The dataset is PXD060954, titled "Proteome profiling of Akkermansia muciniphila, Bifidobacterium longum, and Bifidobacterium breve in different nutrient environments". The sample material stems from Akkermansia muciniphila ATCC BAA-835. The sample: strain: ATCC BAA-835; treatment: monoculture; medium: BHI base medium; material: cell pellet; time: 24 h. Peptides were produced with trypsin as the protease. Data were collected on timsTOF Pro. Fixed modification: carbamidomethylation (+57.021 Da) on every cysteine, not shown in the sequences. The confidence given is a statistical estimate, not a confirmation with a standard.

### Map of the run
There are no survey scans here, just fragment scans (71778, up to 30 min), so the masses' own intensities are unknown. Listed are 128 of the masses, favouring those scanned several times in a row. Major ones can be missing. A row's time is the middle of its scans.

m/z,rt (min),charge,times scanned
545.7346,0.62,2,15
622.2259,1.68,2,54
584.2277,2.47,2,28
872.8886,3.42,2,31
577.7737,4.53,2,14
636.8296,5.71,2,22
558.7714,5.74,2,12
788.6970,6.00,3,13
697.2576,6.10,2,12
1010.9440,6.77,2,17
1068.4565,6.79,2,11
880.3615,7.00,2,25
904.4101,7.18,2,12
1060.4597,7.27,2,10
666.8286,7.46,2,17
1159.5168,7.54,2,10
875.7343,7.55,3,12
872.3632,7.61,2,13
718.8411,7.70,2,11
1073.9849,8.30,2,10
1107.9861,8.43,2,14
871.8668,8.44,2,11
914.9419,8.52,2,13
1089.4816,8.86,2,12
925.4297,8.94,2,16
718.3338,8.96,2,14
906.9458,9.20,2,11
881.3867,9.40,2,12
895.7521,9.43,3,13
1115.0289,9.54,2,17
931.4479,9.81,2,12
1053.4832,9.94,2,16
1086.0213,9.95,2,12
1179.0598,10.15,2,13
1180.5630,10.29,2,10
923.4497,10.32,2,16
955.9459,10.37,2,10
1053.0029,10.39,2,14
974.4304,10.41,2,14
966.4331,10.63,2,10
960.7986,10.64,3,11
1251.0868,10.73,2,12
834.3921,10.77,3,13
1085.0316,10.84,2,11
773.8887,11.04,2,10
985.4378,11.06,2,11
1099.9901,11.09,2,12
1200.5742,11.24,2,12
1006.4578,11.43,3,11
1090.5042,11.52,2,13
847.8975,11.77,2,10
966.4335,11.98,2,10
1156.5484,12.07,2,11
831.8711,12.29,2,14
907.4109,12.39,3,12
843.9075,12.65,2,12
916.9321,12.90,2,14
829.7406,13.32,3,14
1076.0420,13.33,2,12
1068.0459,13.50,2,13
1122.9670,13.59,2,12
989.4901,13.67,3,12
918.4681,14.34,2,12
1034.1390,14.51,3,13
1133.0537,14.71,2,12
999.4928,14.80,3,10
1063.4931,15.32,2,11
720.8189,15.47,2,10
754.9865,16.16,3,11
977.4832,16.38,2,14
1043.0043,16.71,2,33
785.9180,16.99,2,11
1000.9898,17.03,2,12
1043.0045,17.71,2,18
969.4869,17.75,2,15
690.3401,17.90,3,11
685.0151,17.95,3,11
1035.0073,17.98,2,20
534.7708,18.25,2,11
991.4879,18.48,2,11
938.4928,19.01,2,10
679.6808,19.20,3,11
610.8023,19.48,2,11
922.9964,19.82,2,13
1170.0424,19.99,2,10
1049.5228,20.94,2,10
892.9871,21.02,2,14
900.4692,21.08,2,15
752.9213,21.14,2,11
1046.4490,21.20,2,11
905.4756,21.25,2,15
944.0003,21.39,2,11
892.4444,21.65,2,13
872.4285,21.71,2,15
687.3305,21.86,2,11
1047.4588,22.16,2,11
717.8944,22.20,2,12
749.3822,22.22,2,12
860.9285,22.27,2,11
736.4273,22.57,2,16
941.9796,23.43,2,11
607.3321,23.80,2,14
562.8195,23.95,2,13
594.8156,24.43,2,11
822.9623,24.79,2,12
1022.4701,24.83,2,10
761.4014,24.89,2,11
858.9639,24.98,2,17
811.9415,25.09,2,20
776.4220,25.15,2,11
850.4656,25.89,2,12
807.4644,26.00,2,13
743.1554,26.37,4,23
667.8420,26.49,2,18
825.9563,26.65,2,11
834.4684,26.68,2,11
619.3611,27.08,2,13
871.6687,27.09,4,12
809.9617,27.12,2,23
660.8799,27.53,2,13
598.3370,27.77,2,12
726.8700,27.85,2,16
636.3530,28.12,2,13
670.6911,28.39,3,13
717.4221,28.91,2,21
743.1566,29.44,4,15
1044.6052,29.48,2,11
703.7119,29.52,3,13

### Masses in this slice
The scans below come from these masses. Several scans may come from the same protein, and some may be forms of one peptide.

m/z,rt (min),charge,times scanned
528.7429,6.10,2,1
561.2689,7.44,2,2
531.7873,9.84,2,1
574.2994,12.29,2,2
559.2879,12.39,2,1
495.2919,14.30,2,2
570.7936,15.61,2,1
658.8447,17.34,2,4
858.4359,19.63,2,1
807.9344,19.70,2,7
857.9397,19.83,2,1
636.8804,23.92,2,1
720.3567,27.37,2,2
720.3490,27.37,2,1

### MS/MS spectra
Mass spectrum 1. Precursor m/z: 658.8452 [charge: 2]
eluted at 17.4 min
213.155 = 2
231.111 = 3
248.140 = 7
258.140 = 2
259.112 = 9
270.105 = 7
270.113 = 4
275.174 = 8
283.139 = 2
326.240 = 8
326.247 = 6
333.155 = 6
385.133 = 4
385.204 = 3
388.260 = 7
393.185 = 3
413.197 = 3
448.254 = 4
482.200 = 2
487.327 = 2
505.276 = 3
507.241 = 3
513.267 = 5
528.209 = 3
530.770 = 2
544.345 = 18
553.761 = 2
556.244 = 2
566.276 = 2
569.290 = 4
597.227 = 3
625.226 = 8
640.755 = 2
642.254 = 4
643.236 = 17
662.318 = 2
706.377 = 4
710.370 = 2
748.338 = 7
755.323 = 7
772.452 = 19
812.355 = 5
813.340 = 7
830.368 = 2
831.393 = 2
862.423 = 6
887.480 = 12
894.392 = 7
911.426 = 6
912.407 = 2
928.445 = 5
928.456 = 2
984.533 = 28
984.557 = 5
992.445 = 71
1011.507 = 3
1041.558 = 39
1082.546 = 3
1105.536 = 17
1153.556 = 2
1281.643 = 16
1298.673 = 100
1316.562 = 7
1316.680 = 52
Peak annotations: y_2 at 275.174, y_3 at 388.260, y_4 at 487.327, y_5 at 544.345, y_7 at 772.452, y_8 at 887.480, y_9 at 984.533, y_10 at 1041.558, b_3 at 333.155, b_8 at 830.368, y_2-NH3 at 258.140, b_2-NH3 at 259.112, b_5-NH3 at 528.209, b_6-H2O at 642.254, b_6-NH3 at 643.236, b_7-H2O at 755.323, b_8-H2O at 812.355, b_8-NH3 at 813.340, b_9-H2O at 911.426, b_9-NH3 at 912.407, b_11-NH3 at 1153.556, a_2 at 248.140, precursor at 1316.680, internal GPDD at 385.133
Call: QFGPDDLGVIQK (confident)
Likely also present: LVIPM(ox)NEGPFGK [z=2] - b_3 at 326.247, y_4 at 448.254, y_5 at 505.276, y_9 at 992.445, y_10 at 1105.536

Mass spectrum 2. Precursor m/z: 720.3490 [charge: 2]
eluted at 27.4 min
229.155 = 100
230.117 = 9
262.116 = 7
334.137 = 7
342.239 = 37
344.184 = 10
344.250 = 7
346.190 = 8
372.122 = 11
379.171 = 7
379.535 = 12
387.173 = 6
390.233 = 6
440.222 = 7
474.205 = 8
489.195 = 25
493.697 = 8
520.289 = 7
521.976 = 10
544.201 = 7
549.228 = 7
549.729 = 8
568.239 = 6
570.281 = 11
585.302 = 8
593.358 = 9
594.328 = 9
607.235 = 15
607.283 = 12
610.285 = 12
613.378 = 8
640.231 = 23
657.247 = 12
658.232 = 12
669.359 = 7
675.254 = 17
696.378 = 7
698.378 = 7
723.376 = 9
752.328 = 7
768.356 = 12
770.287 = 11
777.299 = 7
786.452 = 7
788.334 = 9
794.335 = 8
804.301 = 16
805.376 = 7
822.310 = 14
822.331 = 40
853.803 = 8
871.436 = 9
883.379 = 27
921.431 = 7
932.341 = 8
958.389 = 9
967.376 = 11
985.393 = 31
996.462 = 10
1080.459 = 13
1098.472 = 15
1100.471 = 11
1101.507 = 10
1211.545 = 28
Peak annotations: y_2 at 229.155, y_3 at 342.239, b_5 at 489.195, b_7 at 675.254, b_8 at 822.331, b_9 at 985.393, b_10 at 1098.472, b_11 at 1211.545, b_7-H2O at 657.247, b_7-NH3 at 658.232, b_9-H2O at 967.376, b_10-H2O at 1080.459, a_8 at 794.335
Call: SQDGTGEFYILPL (probable)

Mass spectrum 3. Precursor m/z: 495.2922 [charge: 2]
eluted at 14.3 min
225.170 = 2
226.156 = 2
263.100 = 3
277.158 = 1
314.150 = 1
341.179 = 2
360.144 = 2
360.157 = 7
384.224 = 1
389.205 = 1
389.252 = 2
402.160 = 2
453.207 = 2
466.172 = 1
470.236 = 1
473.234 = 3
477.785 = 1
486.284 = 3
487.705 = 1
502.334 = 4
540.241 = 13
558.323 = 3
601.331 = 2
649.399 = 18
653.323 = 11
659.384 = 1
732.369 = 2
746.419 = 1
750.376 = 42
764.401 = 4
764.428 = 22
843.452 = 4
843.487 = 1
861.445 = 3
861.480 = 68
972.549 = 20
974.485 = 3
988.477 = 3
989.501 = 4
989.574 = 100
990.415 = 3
Peak annotations: y_3 at 389.252, y_4 at 502.334, y_5 at 649.399, y_6 at 764.428, y_7 at 861.480, b_2 at 226.156, b_3 at 341.179, b_5 at 601.331, y_6-H2O at 746.419, y_7-H2O at 843.487, b_4-H2O at 470.236, precursor-H2O++ at 486.284, precursor at 989.574, internal PDF at 360.157, internal PDFL at 473.234
Call: KPDFLLTR (confident)

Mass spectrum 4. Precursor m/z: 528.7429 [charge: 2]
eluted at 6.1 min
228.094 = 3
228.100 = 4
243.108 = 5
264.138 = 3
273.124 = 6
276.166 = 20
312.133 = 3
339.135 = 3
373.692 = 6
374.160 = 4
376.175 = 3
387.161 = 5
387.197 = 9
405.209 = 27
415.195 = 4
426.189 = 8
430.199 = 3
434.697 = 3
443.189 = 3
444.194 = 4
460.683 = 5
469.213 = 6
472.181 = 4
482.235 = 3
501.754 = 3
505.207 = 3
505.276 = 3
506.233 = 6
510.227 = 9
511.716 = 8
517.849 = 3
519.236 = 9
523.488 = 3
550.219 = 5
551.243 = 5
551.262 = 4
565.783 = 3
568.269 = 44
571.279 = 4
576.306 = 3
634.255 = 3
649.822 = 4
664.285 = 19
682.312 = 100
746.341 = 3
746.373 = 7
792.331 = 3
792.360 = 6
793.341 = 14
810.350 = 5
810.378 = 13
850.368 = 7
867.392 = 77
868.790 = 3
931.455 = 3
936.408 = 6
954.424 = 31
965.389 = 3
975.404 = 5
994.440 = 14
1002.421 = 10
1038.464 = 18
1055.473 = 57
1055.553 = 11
Peak annotations: no ion series assigned
Call: unassigned

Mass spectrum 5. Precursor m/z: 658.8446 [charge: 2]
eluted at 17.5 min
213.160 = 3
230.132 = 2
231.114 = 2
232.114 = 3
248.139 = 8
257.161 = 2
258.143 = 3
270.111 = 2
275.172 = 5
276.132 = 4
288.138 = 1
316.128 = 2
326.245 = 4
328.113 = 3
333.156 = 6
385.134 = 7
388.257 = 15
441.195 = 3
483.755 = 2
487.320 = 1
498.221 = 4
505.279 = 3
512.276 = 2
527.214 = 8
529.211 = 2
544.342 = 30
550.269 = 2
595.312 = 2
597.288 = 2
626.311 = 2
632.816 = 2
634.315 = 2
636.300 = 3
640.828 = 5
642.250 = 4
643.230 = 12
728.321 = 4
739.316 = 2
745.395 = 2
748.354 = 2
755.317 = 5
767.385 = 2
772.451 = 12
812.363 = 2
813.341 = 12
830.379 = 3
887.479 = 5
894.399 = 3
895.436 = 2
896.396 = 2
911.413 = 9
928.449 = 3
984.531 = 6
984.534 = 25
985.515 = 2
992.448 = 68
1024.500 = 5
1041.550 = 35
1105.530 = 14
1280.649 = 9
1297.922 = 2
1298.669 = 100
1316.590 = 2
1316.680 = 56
Same precursor as scan 1 and at about the same time. Shared peaks include scan 1's y_2, y_3, y_4, y_5, y_7, y_8, y_9 and y_10.
Peak annotations: y_2 at 275.172, y_3 at 388.257, y_4 at 487.320, y_5 at 544.342, y_7 at 772.451, y_8 at 887.479, y_9 at 984.534, y_10 at 1041.550, b_2 at 276.132, b_3 at 333.156, b_8 at 830.379, y_2-H2O at 257.161, y_2-NH3 at 258.143, y_9-H2O++ at 483.755, y_10-H2O++ at 512.276, b_3-NH3 at 316.128, b_5-H2O at 527.214, b_6-H2O at 642.250, b_6-NH3 at 643.230, b_8-H2O at 812.363, b_8-NH3 at 813.341, b_9-H2O at 911.413, b_10-H2O at 1024.500, a_2 at 248.139, precursor at 1316.680, internal PDD at 328.113, internal GPDD at 385.134, internal PDDL at 441.195, internal PDDLGV at 597.288
Call: QFGPDDLGVIQK (confident)
Likely also present: LVIPM(ox)NEGPFGK [z=2] - b_2 at 213.160, y_6 at 634.315, y_7 at 748.354, y_9 at 992.448, y_10 at 1105.530

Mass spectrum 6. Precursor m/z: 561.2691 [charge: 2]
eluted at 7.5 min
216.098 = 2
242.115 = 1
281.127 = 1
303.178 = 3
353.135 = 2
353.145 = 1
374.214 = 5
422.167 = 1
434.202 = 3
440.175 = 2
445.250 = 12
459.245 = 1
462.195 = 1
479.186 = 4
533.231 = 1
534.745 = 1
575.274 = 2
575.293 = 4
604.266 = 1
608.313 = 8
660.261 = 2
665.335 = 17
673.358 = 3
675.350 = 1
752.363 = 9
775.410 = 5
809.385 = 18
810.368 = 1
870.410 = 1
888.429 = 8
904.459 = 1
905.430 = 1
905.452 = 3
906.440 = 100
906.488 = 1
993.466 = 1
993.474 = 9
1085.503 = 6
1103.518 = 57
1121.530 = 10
Peak annotations: y_3 at 303.178, y_4 at 374.214, y_5 at 445.250, y_6 at 608.313, y_7 at 665.335, y_8 at 752.363, y_9 at 809.385, y_10 at 906.440, y_11 at 993.474, b_2 at 216.098, y_10-H2O at 888.429, b_4-NH3 at 353.145, b_5-NH3 at 440.175, b_7-NH3 at 660.261, precursor at 1121.530, internal SPG at 242.115, internal PGSGY at 462.195, internal PGSGYA at 533.231
Call: QSPGSGYAAAGR (confident)

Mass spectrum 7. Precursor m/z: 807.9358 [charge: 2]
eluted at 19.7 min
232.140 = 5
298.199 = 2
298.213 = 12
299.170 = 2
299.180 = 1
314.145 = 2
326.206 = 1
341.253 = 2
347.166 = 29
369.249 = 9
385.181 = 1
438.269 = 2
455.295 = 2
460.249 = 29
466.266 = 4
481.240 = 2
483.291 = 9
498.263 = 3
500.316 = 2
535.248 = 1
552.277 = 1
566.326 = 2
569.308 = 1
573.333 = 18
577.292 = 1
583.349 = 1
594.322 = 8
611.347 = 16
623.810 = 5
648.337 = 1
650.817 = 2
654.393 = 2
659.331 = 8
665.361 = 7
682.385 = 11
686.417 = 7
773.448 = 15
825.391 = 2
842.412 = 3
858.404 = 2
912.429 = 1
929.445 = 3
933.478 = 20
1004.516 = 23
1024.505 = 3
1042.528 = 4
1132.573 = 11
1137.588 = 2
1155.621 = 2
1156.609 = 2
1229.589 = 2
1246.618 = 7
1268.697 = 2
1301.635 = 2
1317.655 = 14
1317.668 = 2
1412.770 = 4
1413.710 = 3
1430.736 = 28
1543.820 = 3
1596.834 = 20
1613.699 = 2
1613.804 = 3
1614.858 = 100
Peak annotations: no ion series assigned
Call: unassigned
Part of the spectrum fits: ALLANQACSLILNGR [z=2] - y_2 at 232.140, b_3 at 298.213, b_4 at 369.249, b_5 at 483.291, b_6 at 611.347, b_7 at 682.385, b_9 at 929.445, b_11 at 1155.621, b_12 at 1268.697

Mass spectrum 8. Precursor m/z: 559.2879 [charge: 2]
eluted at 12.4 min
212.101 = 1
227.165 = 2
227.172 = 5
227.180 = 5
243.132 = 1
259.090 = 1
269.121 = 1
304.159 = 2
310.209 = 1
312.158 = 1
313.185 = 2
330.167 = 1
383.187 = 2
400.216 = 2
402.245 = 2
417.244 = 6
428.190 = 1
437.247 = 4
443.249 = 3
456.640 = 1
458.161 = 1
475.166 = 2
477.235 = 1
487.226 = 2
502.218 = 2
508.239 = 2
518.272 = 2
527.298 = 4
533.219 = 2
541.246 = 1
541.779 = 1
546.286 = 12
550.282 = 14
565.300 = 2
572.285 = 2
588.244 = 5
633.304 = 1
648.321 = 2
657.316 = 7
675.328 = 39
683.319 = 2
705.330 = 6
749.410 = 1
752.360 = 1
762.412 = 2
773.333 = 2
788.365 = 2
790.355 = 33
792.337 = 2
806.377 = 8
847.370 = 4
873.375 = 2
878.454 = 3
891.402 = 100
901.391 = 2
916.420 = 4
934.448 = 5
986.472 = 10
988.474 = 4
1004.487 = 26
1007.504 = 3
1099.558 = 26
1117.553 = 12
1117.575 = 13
Peak annotations: y_2 at 304.159, y_3 at 417.244, y_4 at 546.286, y_5 at 675.328, y_6 at 790.355, y_7 at 891.402, y_8 at 1004.487, b_2 at 227.172, b_4 at 443.249, b_5 at 572.285, y_3-NH3 at 400.216, y_5-H2O at 657.316, y_6-NH3 at 773.333, y_8-H2O at 986.472, b_3-H2O at 310.209, b_6-H2O at 683.319, precursor-H2O++ at 550.282, precursor at 1117.575, internal EI at 243.132, internal EE at 259.090, internal LTD at 330.167, internal TDEE at 475.166
Call: ILTDEEIER (confident)
Likely also present: AIQTGMDNLR [z=2] - b_3 at 313.185, y_3 at 402.245, y_6 at 705.330, y_7 at 806.377

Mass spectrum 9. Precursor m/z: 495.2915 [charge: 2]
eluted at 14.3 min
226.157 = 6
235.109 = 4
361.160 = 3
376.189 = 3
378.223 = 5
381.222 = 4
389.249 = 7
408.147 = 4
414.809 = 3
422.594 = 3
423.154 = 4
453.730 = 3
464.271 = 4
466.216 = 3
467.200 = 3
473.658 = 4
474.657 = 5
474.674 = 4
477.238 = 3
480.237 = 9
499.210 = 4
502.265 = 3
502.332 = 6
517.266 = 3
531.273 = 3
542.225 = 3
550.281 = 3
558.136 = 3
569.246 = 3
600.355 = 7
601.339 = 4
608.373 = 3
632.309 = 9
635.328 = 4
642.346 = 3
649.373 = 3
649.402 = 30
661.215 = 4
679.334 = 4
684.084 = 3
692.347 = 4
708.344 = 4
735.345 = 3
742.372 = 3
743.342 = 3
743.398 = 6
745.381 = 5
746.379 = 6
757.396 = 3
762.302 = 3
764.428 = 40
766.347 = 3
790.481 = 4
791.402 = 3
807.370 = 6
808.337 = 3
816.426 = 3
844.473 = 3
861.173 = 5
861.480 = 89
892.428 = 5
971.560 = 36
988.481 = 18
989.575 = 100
Same precursor as scan 3 and at about the same time. Recurring here: that scan's b_2, b_5, y_3, y_4, y_5, y_6 and y_7.
Peak annotations: y_3 at 389.249, y_4 at 502.332, y_5 at 649.402, y_6 at 764.428, y_7 at 861.480, b_2 at 226.157, b_5 at 601.339, precursor at 989.575
Call: KPDFLLTR (confident)

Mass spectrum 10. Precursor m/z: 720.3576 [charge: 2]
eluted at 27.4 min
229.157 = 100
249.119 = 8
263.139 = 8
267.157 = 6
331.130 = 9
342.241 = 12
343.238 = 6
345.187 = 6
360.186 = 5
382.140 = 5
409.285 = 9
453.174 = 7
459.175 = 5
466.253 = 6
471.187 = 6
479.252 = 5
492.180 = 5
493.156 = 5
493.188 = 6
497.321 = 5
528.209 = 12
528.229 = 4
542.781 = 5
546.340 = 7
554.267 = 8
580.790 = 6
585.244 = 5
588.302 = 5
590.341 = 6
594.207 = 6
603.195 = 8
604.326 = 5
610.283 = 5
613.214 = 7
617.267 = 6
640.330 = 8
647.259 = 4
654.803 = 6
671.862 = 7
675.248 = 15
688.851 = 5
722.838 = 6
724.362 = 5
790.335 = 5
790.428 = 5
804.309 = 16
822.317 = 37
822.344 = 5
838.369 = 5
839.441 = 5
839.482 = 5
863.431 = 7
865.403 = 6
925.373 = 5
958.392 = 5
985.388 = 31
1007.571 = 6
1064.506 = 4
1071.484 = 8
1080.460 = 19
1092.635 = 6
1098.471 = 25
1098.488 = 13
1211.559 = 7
The same precursor as scan 2 and at about the same time. Shared peaks include that scan's b_7, b_8, b_9, b_10, b_11, y_2 and y_3.
Peak annotations: y_2 at 229.157, y_3 at 342.241, b_3 at 331.130, b_7 at 675.248, b_8 at 822.317, b_9 at 985.388, b_10 at 1098.471, b_11 at 1211.559, b_5-H2O at 471.187, b_6-H2O at 528.209, b_8-H2O at 804.309, b_10-H2O at 1080.460, a_7 at 647.259
Call: SQDGTGEFYILPL (confident)

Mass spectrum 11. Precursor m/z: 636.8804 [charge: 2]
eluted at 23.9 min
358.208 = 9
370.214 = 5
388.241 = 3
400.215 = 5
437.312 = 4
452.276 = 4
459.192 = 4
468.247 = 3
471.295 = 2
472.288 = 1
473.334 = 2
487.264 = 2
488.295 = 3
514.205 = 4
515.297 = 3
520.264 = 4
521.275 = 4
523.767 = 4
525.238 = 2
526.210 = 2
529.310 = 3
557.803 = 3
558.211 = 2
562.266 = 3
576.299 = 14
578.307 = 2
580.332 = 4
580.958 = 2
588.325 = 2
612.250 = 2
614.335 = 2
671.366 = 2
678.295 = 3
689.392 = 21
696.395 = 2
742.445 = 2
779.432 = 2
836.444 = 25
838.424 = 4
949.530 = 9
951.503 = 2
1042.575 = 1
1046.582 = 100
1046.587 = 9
Peak annotations: y_6 at 576.299, y_7 at 689.392, y_8 at 836.444, y_9 at 949.530, y_10 at 1046.587, y_11++ at 580.332, b_4 at 437.312, y_4-H2O at 400.215, y_7-H2O at 671.366, internal LPLF at 471.295
Call: ILPLFIGTVDGK (confident)

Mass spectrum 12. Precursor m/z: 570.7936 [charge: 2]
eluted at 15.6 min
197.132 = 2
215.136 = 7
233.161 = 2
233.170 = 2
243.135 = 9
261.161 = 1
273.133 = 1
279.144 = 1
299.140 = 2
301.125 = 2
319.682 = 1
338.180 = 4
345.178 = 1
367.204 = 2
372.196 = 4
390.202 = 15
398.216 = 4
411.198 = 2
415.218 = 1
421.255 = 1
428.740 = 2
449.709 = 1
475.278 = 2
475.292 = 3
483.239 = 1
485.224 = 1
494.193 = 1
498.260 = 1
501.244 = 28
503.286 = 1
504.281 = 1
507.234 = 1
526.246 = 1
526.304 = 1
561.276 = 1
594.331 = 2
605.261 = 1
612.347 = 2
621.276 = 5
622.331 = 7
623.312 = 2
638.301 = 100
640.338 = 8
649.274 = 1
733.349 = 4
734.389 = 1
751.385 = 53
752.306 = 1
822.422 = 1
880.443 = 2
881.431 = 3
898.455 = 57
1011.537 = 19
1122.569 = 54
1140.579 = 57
Peak annotations: y_2 at 338.180, y_3 at 501.244, y_4 at 638.301, y_5 at 751.385, y_6 at 898.455, y_7 at 1011.537, b_2 at 243.135, b_3 at 390.202, b_4 at 503.286, b_5 at 640.338, y_4-NH3 at 621.276, y_6-NH3 at 881.431, b_3-H2O at 372.196, b_5-H2O at 622.331, a_2 at 215.136, a_4 at 475.292, a_5 at 612.347, precursor at 1140.579, internal LF at 261.161, internal FIH at 398.216, internal FIHY at 561.276
Call: ELFIHYYR (confident)

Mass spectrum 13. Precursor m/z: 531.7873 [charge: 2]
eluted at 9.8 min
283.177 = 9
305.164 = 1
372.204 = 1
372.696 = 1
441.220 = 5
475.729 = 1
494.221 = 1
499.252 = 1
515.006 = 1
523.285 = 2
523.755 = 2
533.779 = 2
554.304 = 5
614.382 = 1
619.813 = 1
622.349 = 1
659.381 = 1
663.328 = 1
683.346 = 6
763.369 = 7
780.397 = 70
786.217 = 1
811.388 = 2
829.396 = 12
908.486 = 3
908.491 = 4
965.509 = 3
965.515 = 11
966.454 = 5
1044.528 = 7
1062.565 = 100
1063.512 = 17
Peak annotations: y_3 at 441.220, y_4 at 554.304, y_5 at 683.346, y_6 at 780.397, y_7 at 908.491, y_8 at 965.515, b_3 at 283.177, b_6 at 622.349, y_6-NH3 at 763.369, precursor at 1062.565
Call: PGKPELHER (confident)

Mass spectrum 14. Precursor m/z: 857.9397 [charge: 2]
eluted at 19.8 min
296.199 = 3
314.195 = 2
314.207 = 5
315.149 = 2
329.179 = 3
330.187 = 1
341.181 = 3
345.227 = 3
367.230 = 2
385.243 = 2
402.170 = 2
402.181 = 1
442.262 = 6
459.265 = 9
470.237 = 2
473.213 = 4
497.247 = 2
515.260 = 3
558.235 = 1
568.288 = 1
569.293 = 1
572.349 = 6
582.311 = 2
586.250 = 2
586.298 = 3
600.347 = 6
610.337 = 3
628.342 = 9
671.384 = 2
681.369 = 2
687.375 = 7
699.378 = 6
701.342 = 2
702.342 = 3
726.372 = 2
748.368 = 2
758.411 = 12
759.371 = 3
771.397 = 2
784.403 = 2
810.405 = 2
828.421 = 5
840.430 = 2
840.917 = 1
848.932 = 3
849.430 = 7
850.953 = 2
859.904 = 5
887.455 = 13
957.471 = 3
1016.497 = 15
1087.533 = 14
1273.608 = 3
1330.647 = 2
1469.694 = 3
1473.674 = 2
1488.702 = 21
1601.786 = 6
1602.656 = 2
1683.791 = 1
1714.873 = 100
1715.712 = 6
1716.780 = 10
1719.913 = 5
Peak annotations: y_3 at 345.227, y_4 at 459.265, y_5 at 572.349, y_6 at 687.375, y_7 at 758.411, y_8 at 887.455, y_9 at 1016.497, y_10 at 1087.533, y_11 at 1273.608, y_13++ at 701.342, y_14 at 1488.702, y_15 at 1601.786, b_3 at 314.207, b_4 at 385.243, b_5 at 442.262, b_6 at 628.342, b_7 at 699.378, b_8 at 828.421, b_9 at 957.471, b_3-H2O at 296.199, b_4-H2O at 367.230, b_6-H2O at 610.337, b_7-H2O at 681.369, b_8-H2O at 810.405, a_6 at 600.347, a_7 at 671.384, precursor-H2O++ at 848.932, precursor-NH3++ at 849.430, precursor at 1714.873, internal LSAG at 329.179
Call: ILSAGWAEEADINGLR (confident)

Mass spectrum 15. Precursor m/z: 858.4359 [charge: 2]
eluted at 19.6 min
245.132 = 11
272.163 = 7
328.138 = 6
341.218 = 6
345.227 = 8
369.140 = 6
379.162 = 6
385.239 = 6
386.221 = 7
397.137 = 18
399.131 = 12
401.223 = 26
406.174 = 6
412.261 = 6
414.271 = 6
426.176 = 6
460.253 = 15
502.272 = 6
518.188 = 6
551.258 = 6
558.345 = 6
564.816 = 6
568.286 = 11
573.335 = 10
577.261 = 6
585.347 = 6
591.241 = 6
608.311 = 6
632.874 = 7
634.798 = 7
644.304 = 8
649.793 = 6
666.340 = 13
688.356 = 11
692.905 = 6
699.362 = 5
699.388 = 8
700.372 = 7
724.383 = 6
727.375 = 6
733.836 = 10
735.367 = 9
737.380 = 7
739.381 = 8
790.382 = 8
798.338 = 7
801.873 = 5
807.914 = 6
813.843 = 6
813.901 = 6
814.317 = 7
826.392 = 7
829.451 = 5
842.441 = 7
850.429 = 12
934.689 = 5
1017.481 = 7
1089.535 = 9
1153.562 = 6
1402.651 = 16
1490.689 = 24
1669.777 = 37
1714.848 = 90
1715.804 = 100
Against scan 14, the neutral mass is about 0.99 Da heavier. Shared peaks include that scan's b_4, b_7 and y_3. Shifted by that mass: that scan's y_4 to 460.253, y_5 to 573.335, y_6 to 688.356, y_9 to 1017.481.
Peak annotations: y_3 at 345.227, y_4 at 460.253, y_5 at 573.335, y_6 at 688.356, y_9 at 1017.481, y_13 at 1402.651, b_4 at 385.239, b_7 at 699.388
Call: ILSAGWAEEADIN(deam)GLR (likely)

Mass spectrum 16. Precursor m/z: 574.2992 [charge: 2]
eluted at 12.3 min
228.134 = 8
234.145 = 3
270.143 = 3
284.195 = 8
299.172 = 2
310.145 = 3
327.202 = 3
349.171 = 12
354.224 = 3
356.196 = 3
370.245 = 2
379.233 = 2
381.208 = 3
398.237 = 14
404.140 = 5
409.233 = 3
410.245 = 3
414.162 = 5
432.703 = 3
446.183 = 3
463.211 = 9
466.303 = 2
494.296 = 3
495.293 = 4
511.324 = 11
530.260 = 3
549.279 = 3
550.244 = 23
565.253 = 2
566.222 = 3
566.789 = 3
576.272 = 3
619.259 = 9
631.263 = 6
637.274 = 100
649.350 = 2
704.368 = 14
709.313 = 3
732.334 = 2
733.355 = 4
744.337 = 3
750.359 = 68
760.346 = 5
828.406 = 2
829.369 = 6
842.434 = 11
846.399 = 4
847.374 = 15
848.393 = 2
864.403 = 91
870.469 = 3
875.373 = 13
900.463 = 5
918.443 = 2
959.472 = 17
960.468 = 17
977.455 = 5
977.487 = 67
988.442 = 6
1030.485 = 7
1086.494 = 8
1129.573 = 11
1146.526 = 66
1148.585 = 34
Peak annotations: y_2 at 234.145, y_3 at 349.171, y_4 at 463.211, y_5 at 550.244, y_6 at 637.274, y_7 at 750.359, y_8 at 864.403, y_8++ at 432.703, y_9 at 977.487, b_3 at 284.195, b_4 at 398.237, b_5 at 511.324, y_4-NH3 at 446.183, y_6-H2O at 619.259, y_8-H2O at 846.399, y_8-NH3 at 847.374, y_9-H2O at 959.472, y_9-NH3 at 960.468, y_10-NH3++ at 530.260, b_4-NH3 at 381.208, b_5-NH3 at 494.296, a_4 at 370.245, internal IN at 228.134, internal VIN at 327.202, internal SSND at 404.140
Call: AVINLSSNDSK (confident)

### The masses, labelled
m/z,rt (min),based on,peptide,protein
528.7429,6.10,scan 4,unlabelled,-
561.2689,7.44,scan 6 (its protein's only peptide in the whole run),QSPGSGYAAAGR,Oxaloacetate decarboxylase gamma chain (B2UM97) (rests on one peptide)
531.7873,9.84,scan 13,PGKPELHER,phosphoglycolate phosphatase (B2UQ20)
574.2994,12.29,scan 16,AVINLSSNDSK,nuoN
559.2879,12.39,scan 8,ILTDEEIER,phosphoglycolate phosphatase (B2UQ20)
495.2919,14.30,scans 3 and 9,KPDFLLTR,phosphoglycolate phosphatase (B2UQ20)
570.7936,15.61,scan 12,ELFIHYYR,phosphoglycolate phosphatase (B2UQ20)
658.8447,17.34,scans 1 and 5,QFGPDDLGVIQK,phosphoglycolate phosphatase (B2UQ20)
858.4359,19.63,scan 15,ILSAGWAEEADIN(deam)GLR (uncertain),"phosphoglycolate phosphatase (B2UQ20), if the peptide is right"
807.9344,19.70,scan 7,unlabelled,-
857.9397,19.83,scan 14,ILSAGWAEEADINGLR,phosphoglycolate phosphatase (B2UQ20)
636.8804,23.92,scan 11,ILPLFIGTVDGK,nuoN
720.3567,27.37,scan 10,SQDGTGEFYILPL,nuoN
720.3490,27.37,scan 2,SQDGTGEFYILPL,nuoN

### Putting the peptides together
- Scans 1, 3, 5, 8, 9, 12, 13 and 14: 6 peptides of phosphoglycolate phosphatase (Amuc_0718, B2UQ20). These scans cover residues 35-55, 58-66, 69-76, 179-194 and 197-204 of its 221 residues. Scan 15 may belong here too.
- Scans 2, 10, 11 and 16: 3 peptides of NADH-quinone oxidoreductase subunit N (nuoN, B2ULN7). These scans cover residues 76-99 and 296-307 of its 460 residues.